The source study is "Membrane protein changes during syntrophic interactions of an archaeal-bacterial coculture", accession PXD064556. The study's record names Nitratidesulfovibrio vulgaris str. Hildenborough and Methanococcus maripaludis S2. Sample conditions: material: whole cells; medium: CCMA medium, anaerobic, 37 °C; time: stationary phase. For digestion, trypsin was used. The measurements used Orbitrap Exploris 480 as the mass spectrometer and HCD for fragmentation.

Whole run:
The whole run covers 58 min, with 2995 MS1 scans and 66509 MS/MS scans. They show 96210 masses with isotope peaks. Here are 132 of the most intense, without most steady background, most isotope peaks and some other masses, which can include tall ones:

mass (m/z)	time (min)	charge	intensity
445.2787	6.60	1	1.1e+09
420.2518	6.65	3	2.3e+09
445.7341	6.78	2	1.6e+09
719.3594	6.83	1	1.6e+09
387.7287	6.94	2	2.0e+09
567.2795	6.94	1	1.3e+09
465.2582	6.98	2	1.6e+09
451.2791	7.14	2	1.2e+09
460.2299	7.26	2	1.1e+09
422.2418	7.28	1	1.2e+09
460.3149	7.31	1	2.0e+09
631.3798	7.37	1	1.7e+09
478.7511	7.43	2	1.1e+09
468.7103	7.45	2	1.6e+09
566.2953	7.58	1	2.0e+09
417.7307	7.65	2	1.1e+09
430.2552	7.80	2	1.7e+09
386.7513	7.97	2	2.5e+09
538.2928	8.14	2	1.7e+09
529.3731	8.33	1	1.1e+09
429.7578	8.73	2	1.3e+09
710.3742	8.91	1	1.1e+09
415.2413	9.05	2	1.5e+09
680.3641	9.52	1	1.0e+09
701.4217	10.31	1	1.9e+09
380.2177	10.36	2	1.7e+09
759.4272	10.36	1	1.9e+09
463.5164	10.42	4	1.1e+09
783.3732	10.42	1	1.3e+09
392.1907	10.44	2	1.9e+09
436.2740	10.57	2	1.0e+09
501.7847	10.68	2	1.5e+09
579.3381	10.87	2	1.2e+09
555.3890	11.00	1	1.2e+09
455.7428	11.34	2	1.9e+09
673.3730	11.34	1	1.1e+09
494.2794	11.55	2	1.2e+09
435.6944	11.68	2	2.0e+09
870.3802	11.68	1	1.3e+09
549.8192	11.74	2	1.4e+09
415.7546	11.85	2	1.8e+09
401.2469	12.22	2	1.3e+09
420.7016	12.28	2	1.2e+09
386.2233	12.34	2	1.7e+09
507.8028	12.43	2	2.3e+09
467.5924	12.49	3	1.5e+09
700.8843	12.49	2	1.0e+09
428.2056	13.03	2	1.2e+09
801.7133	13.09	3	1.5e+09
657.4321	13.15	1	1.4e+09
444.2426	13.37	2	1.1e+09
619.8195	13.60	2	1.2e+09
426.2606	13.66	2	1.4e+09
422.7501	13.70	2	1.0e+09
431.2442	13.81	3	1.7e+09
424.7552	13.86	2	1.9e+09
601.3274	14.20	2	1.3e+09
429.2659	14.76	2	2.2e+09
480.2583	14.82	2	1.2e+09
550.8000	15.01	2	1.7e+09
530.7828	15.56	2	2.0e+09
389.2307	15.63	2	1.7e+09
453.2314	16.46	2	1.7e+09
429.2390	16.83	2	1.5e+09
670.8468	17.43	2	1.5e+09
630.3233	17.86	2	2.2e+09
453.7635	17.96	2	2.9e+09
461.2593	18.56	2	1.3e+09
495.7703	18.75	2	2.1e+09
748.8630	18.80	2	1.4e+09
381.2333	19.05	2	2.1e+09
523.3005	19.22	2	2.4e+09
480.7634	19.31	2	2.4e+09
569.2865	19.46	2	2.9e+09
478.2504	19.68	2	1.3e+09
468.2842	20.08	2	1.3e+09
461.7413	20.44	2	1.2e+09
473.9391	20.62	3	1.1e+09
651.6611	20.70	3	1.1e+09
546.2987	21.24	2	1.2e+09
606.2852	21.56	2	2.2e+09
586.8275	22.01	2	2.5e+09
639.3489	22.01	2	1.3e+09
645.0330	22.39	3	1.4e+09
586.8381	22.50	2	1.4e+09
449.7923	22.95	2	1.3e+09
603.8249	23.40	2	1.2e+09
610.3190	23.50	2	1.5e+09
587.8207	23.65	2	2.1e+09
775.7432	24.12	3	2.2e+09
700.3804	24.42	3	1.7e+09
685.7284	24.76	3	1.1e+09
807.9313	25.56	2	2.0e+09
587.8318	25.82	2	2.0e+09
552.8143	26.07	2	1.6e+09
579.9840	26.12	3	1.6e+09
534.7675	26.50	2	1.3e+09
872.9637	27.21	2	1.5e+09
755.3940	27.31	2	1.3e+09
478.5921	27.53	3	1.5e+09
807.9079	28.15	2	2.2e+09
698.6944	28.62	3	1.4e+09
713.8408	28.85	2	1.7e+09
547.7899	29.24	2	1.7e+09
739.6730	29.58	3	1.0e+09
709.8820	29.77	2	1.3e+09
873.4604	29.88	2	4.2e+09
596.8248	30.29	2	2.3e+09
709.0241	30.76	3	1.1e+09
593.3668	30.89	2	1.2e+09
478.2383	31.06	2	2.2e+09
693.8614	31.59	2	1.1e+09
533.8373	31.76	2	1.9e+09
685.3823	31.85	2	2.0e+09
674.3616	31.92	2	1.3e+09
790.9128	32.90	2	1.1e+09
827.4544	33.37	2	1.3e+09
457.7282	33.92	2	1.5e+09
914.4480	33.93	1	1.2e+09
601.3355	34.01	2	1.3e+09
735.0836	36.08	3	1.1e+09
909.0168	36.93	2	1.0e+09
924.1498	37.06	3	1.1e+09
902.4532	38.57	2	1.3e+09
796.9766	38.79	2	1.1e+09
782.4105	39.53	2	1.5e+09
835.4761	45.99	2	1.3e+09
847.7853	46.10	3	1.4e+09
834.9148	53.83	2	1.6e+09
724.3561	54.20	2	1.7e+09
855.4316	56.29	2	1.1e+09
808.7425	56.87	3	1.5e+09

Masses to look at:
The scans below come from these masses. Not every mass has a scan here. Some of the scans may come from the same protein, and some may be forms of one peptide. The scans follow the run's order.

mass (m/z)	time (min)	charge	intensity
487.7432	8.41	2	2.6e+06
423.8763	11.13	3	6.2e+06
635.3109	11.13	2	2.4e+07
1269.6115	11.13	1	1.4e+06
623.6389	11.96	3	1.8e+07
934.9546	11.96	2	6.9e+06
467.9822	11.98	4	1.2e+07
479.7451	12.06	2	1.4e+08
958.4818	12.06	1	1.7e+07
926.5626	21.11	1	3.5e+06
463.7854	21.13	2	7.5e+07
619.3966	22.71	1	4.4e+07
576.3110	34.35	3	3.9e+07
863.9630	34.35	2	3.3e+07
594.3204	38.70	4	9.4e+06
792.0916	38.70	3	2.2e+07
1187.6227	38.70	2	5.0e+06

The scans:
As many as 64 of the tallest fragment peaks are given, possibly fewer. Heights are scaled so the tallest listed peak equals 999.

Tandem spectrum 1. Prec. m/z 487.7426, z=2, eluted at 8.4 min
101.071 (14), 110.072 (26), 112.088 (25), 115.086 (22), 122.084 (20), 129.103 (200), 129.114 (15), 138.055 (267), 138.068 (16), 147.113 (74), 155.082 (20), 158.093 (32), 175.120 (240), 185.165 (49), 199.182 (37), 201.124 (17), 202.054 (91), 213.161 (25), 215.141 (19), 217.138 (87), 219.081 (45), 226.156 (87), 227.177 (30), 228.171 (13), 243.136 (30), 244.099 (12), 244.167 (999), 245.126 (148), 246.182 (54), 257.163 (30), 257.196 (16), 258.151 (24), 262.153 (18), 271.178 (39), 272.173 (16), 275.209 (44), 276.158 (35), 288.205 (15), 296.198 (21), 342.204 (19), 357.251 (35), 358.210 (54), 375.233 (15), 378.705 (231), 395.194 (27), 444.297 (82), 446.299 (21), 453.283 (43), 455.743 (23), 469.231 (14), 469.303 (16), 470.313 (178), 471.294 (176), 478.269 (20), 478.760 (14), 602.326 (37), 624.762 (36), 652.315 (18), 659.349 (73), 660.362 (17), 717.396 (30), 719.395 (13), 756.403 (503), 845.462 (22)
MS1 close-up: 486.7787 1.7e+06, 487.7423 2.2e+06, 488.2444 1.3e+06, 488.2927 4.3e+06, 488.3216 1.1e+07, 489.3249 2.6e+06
Labelled peaks: y1 = 175.120, y2 = 272.173, y6 = 602.326, y7 = 659.349, y8 = 756.403, y8(2+) = 378.705, b2 = 219.081, y1-NH3 = 158.093, b2-CH4SO = 155.082, p-CH4SO(2+) = 455.743, imm R-NH3 = 112.088, imm R = 129.114
Top candidate: AM[Oxidation]PGGSSVPR
ID confidence: secure, 99%
Could also be: none in contention

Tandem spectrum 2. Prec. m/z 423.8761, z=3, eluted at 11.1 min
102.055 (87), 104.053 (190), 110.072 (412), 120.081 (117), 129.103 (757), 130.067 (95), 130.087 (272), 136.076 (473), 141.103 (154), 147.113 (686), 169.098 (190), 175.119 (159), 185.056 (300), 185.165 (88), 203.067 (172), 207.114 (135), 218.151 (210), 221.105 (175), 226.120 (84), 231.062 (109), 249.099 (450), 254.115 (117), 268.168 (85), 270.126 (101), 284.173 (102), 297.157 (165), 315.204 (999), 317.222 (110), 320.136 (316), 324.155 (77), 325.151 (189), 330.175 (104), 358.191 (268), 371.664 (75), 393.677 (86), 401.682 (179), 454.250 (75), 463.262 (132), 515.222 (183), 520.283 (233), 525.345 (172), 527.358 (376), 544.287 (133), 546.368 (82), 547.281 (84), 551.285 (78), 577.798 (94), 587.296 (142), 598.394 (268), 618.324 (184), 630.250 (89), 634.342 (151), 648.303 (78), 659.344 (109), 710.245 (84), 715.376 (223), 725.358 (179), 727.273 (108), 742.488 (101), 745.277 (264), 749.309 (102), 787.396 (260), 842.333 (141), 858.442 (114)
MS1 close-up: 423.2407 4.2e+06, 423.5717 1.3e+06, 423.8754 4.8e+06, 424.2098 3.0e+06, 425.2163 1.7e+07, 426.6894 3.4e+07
Labelled peaks: y1 = 147.113, y2 = 218.151, y3 = 315.204, y5 = 525.345, y8(2+) = 463.262, y9(2+) = 520.283, y10(2+) = 577.798, b2 = 231.062, b5 = 630.250, b6 = 745.277, b7 = 842.333, y1-H2O = 129.103, y1-NH3 = 130.087, y8-H2O(2+) = 454.250, b6-H2O = 727.273, a2 = 203.067, int DNER = 515.222, imm E = 102.055
Top candidate: DDNERDPLPAK
ID confidence: secure, 99%
Could also be: none in contention

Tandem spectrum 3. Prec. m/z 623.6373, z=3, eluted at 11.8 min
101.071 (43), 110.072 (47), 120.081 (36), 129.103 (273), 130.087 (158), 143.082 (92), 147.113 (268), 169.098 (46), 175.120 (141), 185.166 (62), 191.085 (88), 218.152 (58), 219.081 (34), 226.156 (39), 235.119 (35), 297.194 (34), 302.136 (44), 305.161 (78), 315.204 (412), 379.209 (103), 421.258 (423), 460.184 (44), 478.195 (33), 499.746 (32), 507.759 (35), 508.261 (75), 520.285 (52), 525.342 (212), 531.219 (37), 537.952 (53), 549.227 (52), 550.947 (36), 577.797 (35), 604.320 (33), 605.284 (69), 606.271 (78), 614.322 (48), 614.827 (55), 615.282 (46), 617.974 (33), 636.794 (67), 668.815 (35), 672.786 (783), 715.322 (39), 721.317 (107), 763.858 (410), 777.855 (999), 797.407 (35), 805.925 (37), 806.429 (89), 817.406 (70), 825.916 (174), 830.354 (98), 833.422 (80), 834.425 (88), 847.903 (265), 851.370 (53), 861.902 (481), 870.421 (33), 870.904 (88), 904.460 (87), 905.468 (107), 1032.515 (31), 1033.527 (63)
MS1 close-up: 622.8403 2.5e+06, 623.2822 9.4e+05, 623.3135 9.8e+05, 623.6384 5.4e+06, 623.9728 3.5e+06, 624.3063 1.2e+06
Compared with scan 2, this peptide measures about 599.28 Da heavier. The peaks in common include scan 2's y1, y2, y3, y5, y9(2+) and y10(2+). Moved by the same mass: that scan's b2 to 830.354 (b8 here).
Labelled peaks: y1 = 147.113, y2 = 218.152, y3 = 315.204, y5 = 525.342, y9(2+) = 520.285, y10(2+) = 577.797, y14(2+) = 797.407, y15(2+) = 825.916, y15(3+) = 550.947, b2 = 219.081, b7 = 715.322, b8 = 830.354, b12(2+) = 672.786, b13(2+) = 721.317, b14(2+) = 777.855, b16(2+) = 861.902, y1-H2O = 129.103, y1-NH3 = 130.087, y3-H2O = 297.194, y15-NH3(2+) = 817.406, b11-H2O(2+) = 606.271, a2 = 191.085, int PA = 169.098
Top candidate: SMGPARDDNERDPLPAK
ID confidence: secure, 99%
Could also be: none in contention

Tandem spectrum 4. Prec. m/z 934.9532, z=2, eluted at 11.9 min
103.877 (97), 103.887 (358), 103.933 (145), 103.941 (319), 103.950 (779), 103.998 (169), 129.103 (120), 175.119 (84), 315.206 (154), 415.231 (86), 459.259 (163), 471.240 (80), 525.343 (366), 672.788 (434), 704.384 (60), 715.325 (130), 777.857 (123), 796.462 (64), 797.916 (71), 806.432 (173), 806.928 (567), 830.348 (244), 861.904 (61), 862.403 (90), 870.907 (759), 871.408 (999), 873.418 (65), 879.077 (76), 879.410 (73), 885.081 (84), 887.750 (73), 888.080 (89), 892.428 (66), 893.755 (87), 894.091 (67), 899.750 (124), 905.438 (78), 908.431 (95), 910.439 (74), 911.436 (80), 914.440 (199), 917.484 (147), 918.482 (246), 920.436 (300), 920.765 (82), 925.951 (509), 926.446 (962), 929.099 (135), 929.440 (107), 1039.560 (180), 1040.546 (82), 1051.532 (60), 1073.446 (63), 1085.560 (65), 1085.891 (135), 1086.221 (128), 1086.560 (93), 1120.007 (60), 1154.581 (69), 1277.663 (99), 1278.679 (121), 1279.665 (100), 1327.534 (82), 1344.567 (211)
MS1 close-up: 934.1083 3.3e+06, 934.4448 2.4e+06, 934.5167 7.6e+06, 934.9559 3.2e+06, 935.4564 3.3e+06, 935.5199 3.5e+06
The same neutral mass as scan 3, at another charge and at about the same time. Shared peaks include that scan's b7, b8, b12(2+), b14(2+), b16(2+), y3 and y5.
Labelled peaks: y3 = 315.206, y5 = 525.343, y9 = 1039.560, y10 = 1154.581, b7 = 715.325, b8 = 830.348, b10 = 1073.446, b12 = 1344.567, b12(2+) = 672.788, b14(2+) = 777.857, b16(2+) = 861.904, y1-H2O = 129.103, b12-NH3 = 1327.534, p-H2O(2+) = 925.951, p-NH3(2+) = 926.446, b16(2+) iso1 = 862.403
Top candidate: SMGPARDDNERDPLPAK
ID confidence: probable, 90%
Could also be: none in contention

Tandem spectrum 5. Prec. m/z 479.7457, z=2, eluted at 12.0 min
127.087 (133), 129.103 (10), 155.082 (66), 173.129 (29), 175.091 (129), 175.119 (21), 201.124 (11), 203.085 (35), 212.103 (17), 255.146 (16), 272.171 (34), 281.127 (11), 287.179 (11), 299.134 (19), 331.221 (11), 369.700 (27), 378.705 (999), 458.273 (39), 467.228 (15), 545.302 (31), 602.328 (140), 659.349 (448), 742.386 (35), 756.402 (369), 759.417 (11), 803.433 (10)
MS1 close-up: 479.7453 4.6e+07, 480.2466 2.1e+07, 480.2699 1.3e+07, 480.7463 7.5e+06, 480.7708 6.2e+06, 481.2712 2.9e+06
Compared with scan 1, this peptide measures about 15.99 Da lighter. Recurring here: that scan's y1, y2, y6, y7, y8 and y8(2+). Shifted by that mass: that scan's b2 to 203.085.
Labelled peaks: y1 = 175.119, y2 = 272.171, y4 = 458.273, y5 = 545.302, y6 = 602.328, y7 = 659.349, y8 = 756.402, y8(2+) = 378.705, b2 = 203.085, y2-NH3 = 255.146, y8-H2O(2+) = 369.700, a2 = 175.091, int PG-CO = 127.087, int PG = 155.082, int PGG = 212.103, int PGGS = 299.134
Top candidate: AMPGGSSVPR
ID confidence: secure, 99%
Could also be: none in contention

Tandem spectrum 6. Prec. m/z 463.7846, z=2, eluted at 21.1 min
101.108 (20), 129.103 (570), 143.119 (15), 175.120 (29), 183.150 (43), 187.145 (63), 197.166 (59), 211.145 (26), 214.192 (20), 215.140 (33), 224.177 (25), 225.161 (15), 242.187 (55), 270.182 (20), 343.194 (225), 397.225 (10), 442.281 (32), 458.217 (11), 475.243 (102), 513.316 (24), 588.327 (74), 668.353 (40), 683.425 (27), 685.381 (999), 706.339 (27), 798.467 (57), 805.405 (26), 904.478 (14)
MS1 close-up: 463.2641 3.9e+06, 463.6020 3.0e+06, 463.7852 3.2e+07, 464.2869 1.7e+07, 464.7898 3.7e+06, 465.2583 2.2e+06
Labelled peaks: y1 = 175.120, y3 = 475.243, y4 = 588.327, y5 = 685.381, y5(2+) = 343.194, y6 = 798.467, b2 = 242.187, y3-NH3 = 458.217, y5-NH3 = 668.353, b2-H2O = 224.177, b2-NH3 = 225.161, a1 = 101.108, a2 = 214.192, int IP-CO = 183.150, int IP = 211.145, int PLW = 397.225
Top candidate: KIPLWNR
ID confidence: secure, 99%
Could also be: none in contention

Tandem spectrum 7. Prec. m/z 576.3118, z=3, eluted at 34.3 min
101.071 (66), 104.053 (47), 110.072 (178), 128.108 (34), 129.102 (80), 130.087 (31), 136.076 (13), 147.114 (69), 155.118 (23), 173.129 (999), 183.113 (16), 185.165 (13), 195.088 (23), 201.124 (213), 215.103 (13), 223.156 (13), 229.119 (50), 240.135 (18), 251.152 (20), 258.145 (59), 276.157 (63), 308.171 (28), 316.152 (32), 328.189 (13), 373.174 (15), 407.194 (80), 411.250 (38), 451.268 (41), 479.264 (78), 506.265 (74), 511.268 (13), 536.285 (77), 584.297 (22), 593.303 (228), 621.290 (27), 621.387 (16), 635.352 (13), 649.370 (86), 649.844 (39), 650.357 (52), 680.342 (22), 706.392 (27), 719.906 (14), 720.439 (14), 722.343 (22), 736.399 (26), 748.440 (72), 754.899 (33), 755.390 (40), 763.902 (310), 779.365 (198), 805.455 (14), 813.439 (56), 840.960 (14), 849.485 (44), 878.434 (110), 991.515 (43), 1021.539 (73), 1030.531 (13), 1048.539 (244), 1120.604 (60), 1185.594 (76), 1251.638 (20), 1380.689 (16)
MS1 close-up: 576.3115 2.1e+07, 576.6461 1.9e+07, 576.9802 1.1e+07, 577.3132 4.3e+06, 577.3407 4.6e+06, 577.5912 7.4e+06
Labelled peaks: y1 = 147.114, y2 = 276.157, y3 = 407.194, y4 = 506.265, y5 = 621.290, y6 = 722.343, y7 = 779.365, y8 = 878.434, y9 = 991.515, y10 = 1048.539, y11 = 1185.594, y11(2+) = 593.303, y12(2+) = 649.844, y13(2+) = 706.392, y14(2+) = 763.902, y15(2+) = 813.439, b2 = 201.124, b3 = 316.152, b7 = 736.399, b8 = 849.485, y1-H2O = 129.102, y1-NH3 = 130.087, y2-H2O = 258.145, y10-H2O = 1030.531, y11-H2O(2+) = 584.297, y14-H2O(2+) = 754.899, y14-NH3(2+) = 755.390, b2-H2O = 183.113, a2 = 173.129, int HG = 195.088, int VD = 215.103, int LH-CO = 223.156, int DL = 229.119, int LH = 251.152, int LHG = 308.171, int VDL = 328.189, int VGTD = 373.174, int DLLH = 479.264, imm M = 104.053, imm H = 110.072
Top candidate: TVDLLHGLVGTDVMEK
ID confidence: secure, 99%
Could also be: none in contention

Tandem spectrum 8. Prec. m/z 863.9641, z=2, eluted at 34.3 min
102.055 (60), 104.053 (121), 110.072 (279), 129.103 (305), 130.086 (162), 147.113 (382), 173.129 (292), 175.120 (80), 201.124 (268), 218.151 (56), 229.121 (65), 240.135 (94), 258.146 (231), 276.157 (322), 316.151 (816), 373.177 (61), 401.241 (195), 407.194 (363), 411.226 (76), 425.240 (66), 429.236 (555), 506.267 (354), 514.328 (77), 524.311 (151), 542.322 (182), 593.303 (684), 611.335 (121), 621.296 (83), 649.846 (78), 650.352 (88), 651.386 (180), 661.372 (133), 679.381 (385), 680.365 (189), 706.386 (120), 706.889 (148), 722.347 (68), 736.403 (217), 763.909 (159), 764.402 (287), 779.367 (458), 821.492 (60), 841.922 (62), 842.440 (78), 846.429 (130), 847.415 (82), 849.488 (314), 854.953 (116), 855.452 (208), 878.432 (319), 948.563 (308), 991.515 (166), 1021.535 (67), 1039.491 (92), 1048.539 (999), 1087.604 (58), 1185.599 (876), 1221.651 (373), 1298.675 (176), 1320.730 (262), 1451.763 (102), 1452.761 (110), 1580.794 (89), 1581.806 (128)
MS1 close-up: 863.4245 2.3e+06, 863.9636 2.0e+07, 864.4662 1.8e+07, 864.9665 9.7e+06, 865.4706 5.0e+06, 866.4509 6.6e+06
Same neutral mass as scan 7, in a different charge state and at about the same time. Recurring here: scan 7's y8, y9, y10, y11, y11(2+), y12(2+), y13(2+) and y14(2+).
Labelled peaks: y1 = 147.113, y2 = 276.157, y3 = 407.194, y4 = 506.267, y5 = 621.296, y6 = 722.347, y7 = 779.367, y8 = 878.432, y9 = 991.515, y10 = 1048.539, y11 = 1185.599, y11(2+) = 593.303, y12 = 1298.675, y12(2+) = 649.846, y13(2+) = 706.386, y14(2+) = 763.909, b2 = 201.124, b3 = 316.151, b4 = 429.236, b5 = 542.322, b6 = 679.381, b7 = 736.403, b8 = 849.488, b9 = 948.563, b12 = 1221.651, b12(2+) = 611.335, b13 = 1320.730, b14 = 1451.763, b15 = 1580.794, y1-H2O = 129.103, y1-NH3 = 130.086, y2-H2O = 258.146, b4-H2O = 411.226, b5-H2O = 524.311, b6-H2O = 661.372, a2 = 173.129, a4 = 401.241, a5 = 514.328, a6 = 651.386, a8 = 821.492, p-H2O(2+) = 854.953, p-NH3(2+) = 855.452, int DL = 229.121, int VGTD = 373.177, imm E = 102.055, imm M = 104.053, imm H = 110.072, y12(2+) iso1 = 650.352, y13(2+) iso1 = 706.889, b14 iso1 = 1452.761, b15 iso1 = 1581.806
Top candidate: TVDLLHGLVGTDVMEK
ID confidence: secure, 99%
Could also be: none in contention

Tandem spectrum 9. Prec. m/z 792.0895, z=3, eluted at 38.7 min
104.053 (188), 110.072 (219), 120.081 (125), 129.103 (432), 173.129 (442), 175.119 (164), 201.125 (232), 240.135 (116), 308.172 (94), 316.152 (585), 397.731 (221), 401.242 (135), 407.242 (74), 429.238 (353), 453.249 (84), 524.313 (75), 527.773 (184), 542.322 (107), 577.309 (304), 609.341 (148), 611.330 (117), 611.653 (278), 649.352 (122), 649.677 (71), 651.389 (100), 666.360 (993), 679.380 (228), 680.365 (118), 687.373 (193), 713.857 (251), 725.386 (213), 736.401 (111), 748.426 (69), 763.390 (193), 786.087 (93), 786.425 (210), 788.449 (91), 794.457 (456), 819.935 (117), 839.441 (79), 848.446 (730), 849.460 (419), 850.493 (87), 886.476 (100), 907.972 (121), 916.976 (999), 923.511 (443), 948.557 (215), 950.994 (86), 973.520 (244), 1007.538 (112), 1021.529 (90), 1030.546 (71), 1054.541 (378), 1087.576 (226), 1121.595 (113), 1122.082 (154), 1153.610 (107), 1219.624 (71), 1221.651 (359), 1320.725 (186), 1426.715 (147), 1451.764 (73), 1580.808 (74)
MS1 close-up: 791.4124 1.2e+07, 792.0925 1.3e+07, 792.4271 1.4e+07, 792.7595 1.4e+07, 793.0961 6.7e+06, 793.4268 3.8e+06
Against scan 8, the neutral mass is about 647.33 Da heavier. The peaks in common include scan 8's b6, b7, b9, b12, b12(2+), b13, b14 and b15. Shifted by that mass, divided by the ion's charge: scan 8's y1 to 794.457 (y7 here), y3 to 1054.541 (y9 here), y4 to 1153.610 (y10 here), y7 to 1426.715 (y13 here), y11(2+) to 916.976 (y17(2+) here).
Labelled peaks: y1 = 175.119, y5 = 609.341, y6 = 666.360, y7 = 794.457, y7(2+) = 397.731, y9 = 1054.541, y9(2+) = 527.773, y10 = 1153.610, y10(2+) = 577.309, y13 = 1426.715, y13(2+) = 713.857, y14(2+) = 763.390, y15(2+) = 819.935, y16(2+) = 848.446, y17(2+) = 916.976, y18(2+) = 973.520, y20(2+) = 1087.576, y20(3+) = 725.386, b2 = 201.125, b3 = 316.152, b4 = 429.238, b5 = 542.322, b6 = 679.380, b7 = 736.401, b9 = 948.557, b12 = 1221.651, b12(2+) = 611.330, b13 = 1320.725, b14 = 1451.764, b15 = 1580.808, y8-H2O(2+) = 453.249, y16-H2O(2+) = 839.441, y17-H2O(2+) = 907.972, b5-H2O = 524.313, a2 = 173.129, a4 = 401.242, a6 = 651.389, p-H2O(3+) = 786.087, int LHG = 308.172, int HGLV = 407.242, imm M = 104.053, imm H = 110.072, imm F = 120.081, p-H2O(3+) iso1 = 786.425
Top candidate: TVDLLHGLVGTDVMEKGSSFLR
ID confidence: secure, 99%
Could also be: none in contention

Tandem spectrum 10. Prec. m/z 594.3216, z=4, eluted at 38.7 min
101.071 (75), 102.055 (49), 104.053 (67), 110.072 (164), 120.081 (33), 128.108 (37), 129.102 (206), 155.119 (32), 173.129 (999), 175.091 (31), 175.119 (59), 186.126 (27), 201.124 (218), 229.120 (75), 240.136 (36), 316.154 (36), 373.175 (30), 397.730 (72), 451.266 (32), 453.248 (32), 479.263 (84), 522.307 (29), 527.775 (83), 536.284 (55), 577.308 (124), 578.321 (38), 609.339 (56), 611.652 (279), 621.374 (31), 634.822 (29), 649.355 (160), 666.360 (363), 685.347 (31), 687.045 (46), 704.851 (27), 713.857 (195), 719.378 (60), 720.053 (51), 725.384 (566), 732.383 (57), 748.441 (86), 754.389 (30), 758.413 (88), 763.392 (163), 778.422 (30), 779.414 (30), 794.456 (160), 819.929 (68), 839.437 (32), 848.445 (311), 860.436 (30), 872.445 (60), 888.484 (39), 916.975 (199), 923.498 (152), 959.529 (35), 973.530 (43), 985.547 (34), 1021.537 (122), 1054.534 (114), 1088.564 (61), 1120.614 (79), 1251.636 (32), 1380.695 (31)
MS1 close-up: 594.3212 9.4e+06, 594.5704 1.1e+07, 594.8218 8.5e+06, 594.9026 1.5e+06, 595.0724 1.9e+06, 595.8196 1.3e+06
The same neutral mass as scan 9, at another charge and at about the same time. Shared peaks include that scan's y9(2+), y10(2+), y13(2+), y14(2+), y15(2+), y16(2+), y17(2+) and y20(3+).
Labelled peaks: y1 = 175.119, y4 = 522.307, y5 = 609.339, y6 = 666.360, y7 = 794.456, y7(2+) = 397.730, y8 = 923.498, y9 = 1054.534, y9(2+) = 527.775, y10(2+) = 577.308, y11(2+) = 634.822, y12(2+) = 685.347, y13(2+) = 713.857, y14(2+) = 763.392, y15(2+) = 819.929, y16(2+) = 848.445, y17(2+) = 916.975, y17(3+) = 611.652, y19(3+) = 687.045, y20(3+) = 725.384, y21(3+) = 758.413, b2 = 201.124, b3 = 316.154, y8-H2O(2+) = 453.248, y13-H2O(2+) = 704.851, y14-H2O(2+) = 754.389, y16-H2O(2+) = 839.437, y19-NH3(2+) = 1021.537, a2 = 173.129, int KG = 186.126, int DL = 229.120, int VGTD = 373.175, int DLLH = 479.263, imm E = 102.055, imm M = 104.053, imm H = 110.072, imm F = 120.081
Top candidate: TVDLLHGLVGTDVMEKGSSFLR
ID confidence: secure, 99%
Could also be: none in contention

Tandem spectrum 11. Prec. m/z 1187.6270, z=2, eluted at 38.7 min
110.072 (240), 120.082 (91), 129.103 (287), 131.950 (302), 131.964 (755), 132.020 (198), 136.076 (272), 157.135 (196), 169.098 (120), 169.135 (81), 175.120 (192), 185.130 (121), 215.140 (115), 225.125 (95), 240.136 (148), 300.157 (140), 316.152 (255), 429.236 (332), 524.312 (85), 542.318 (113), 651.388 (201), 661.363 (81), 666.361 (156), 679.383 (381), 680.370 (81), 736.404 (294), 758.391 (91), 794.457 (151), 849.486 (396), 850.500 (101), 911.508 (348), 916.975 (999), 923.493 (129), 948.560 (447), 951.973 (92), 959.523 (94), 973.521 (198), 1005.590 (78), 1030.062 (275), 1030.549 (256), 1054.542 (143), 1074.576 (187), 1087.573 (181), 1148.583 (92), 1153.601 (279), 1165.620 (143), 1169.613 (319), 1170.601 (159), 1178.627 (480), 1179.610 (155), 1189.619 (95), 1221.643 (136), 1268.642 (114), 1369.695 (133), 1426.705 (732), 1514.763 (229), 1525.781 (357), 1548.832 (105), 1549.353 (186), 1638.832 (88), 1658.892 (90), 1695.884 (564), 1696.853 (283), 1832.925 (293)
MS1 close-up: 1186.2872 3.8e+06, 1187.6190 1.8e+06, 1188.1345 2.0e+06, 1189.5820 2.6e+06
The same neutral mass as scan 9, in a different charge state and at about the same time. Shared peaks include scan 9's y6, y7, y9, y10, y13, y17(2+), y18(2+) and y20(2+).
Labelled peaks: y1 = 175.120, y6 = 666.361, y7 = 794.457, y8 = 923.493, y9 = 1054.542, y10 = 1153.601, y11 = 1268.642, y12 = 1369.695, y13 = 1426.705, y14 = 1525.781, y16 = 1695.884, y17 = 1832.925, y17(2+) = 916.975, y18(2+) = 973.521, y19(2+) = 1030.062, y20(2+) = 1087.573, b3 = 316.152, b4 = 429.236, b5 = 542.318, b6 = 679.383, b7 = 736.404, b8 = 849.486, b9 = 948.560, b10 = 1005.590, b12 = 1221.643, b5-H2O = 524.312, b6-H2O = 661.363, a6 = 651.388, p-H2O(2+) = 1178.627, imm H = 110.072, imm F = 120.082
Top candidate: TVDLLHGLVGTDVMEKGSSFLR
ID confidence: secure, 99%
Could also be: none in contention
Apparently also in the isolation window: VAETEGIPIHTYVFTPGSFPVEDYPGAAQQIAR, charge 3, m/z 1187.60; its peaks: b3 = 300.157, y9 = 911.508, y10 = 1074.576, y14 = 1514.763

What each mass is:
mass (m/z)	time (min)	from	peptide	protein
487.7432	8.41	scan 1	AM[Oxidation]PGGSSVPR	D-lactate dehydrogenase (cytochrome) (Q72FG1)
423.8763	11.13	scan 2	DDNERDPLPAK	D-lactate dehydrogenase (cytochrome) (Q72FG1)
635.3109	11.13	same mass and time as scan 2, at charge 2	DDNERDPLPAK	D-lactate dehydrogenase (cytochrome) (Q72FG1)
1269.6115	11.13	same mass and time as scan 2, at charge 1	DDNERDPLPAK	D-lactate dehydrogenase (cytochrome) (Q72FG1)
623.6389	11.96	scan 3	SMGPARDDNERDPLPAK	D-lactate dehydrogenase (cytochrome) (Q72FG1)
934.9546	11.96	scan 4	SMGPARDDNERDPLPAK	D-lactate dehydrogenase (cytochrome) (Q72FG1)
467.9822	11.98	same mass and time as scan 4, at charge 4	SMGPARDDNERDPLPAK	D-lactate dehydrogenase (cytochrome) (Q72FG1)
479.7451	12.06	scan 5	AMPGGSSVPR	D-lactate dehydrogenase (cytochrome) (Q72FG1)
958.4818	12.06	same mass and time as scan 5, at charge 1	AMPGGSSVPR	D-lactate dehydrogenase (cytochrome) (Q72FG1)
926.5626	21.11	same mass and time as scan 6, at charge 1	KIPLWNR	D-lactate dehydrogenase (cytochrome) (Q72FG1)
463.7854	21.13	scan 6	KIPLWNR	D-lactate dehydrogenase (cytochrome) (Q72FG1)
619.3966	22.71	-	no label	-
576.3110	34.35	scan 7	TVDLLHGLVGTDVMEK	D-lactate dehydrogenase (cytochrome) (Q72FG1)
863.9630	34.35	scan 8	TVDLLHGLVGTDVMEK	D-lactate dehydrogenase (cytochrome) (Q72FG1)
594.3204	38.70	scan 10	TVDLLHGLVGTDVMEKGSSFLR	D-lactate dehydrogenase (cytochrome) (Q72FG1)
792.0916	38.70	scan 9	TVDLLHGLVGTDVMEKGSSFLR	D-lactate dehydrogenase (cytochrome) (Q72FG1)
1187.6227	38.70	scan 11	TVDLLHGLVGTDVMEKGSSFLR	D-lactate dehydrogenase (cytochrome) (Q72FG1)

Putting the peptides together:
- Scans 1, 2, 3, 4, 5, 6, 7, 8, 9, 10 and 11: 6 peptides of D-lactate dehydrogenase (cytochrome) (DVU_0253, Q72FG1, Nitratidesulfovibrio vulgaris). These scans cover residues 655-676, 682-698 and 720-736 of its 941 residues.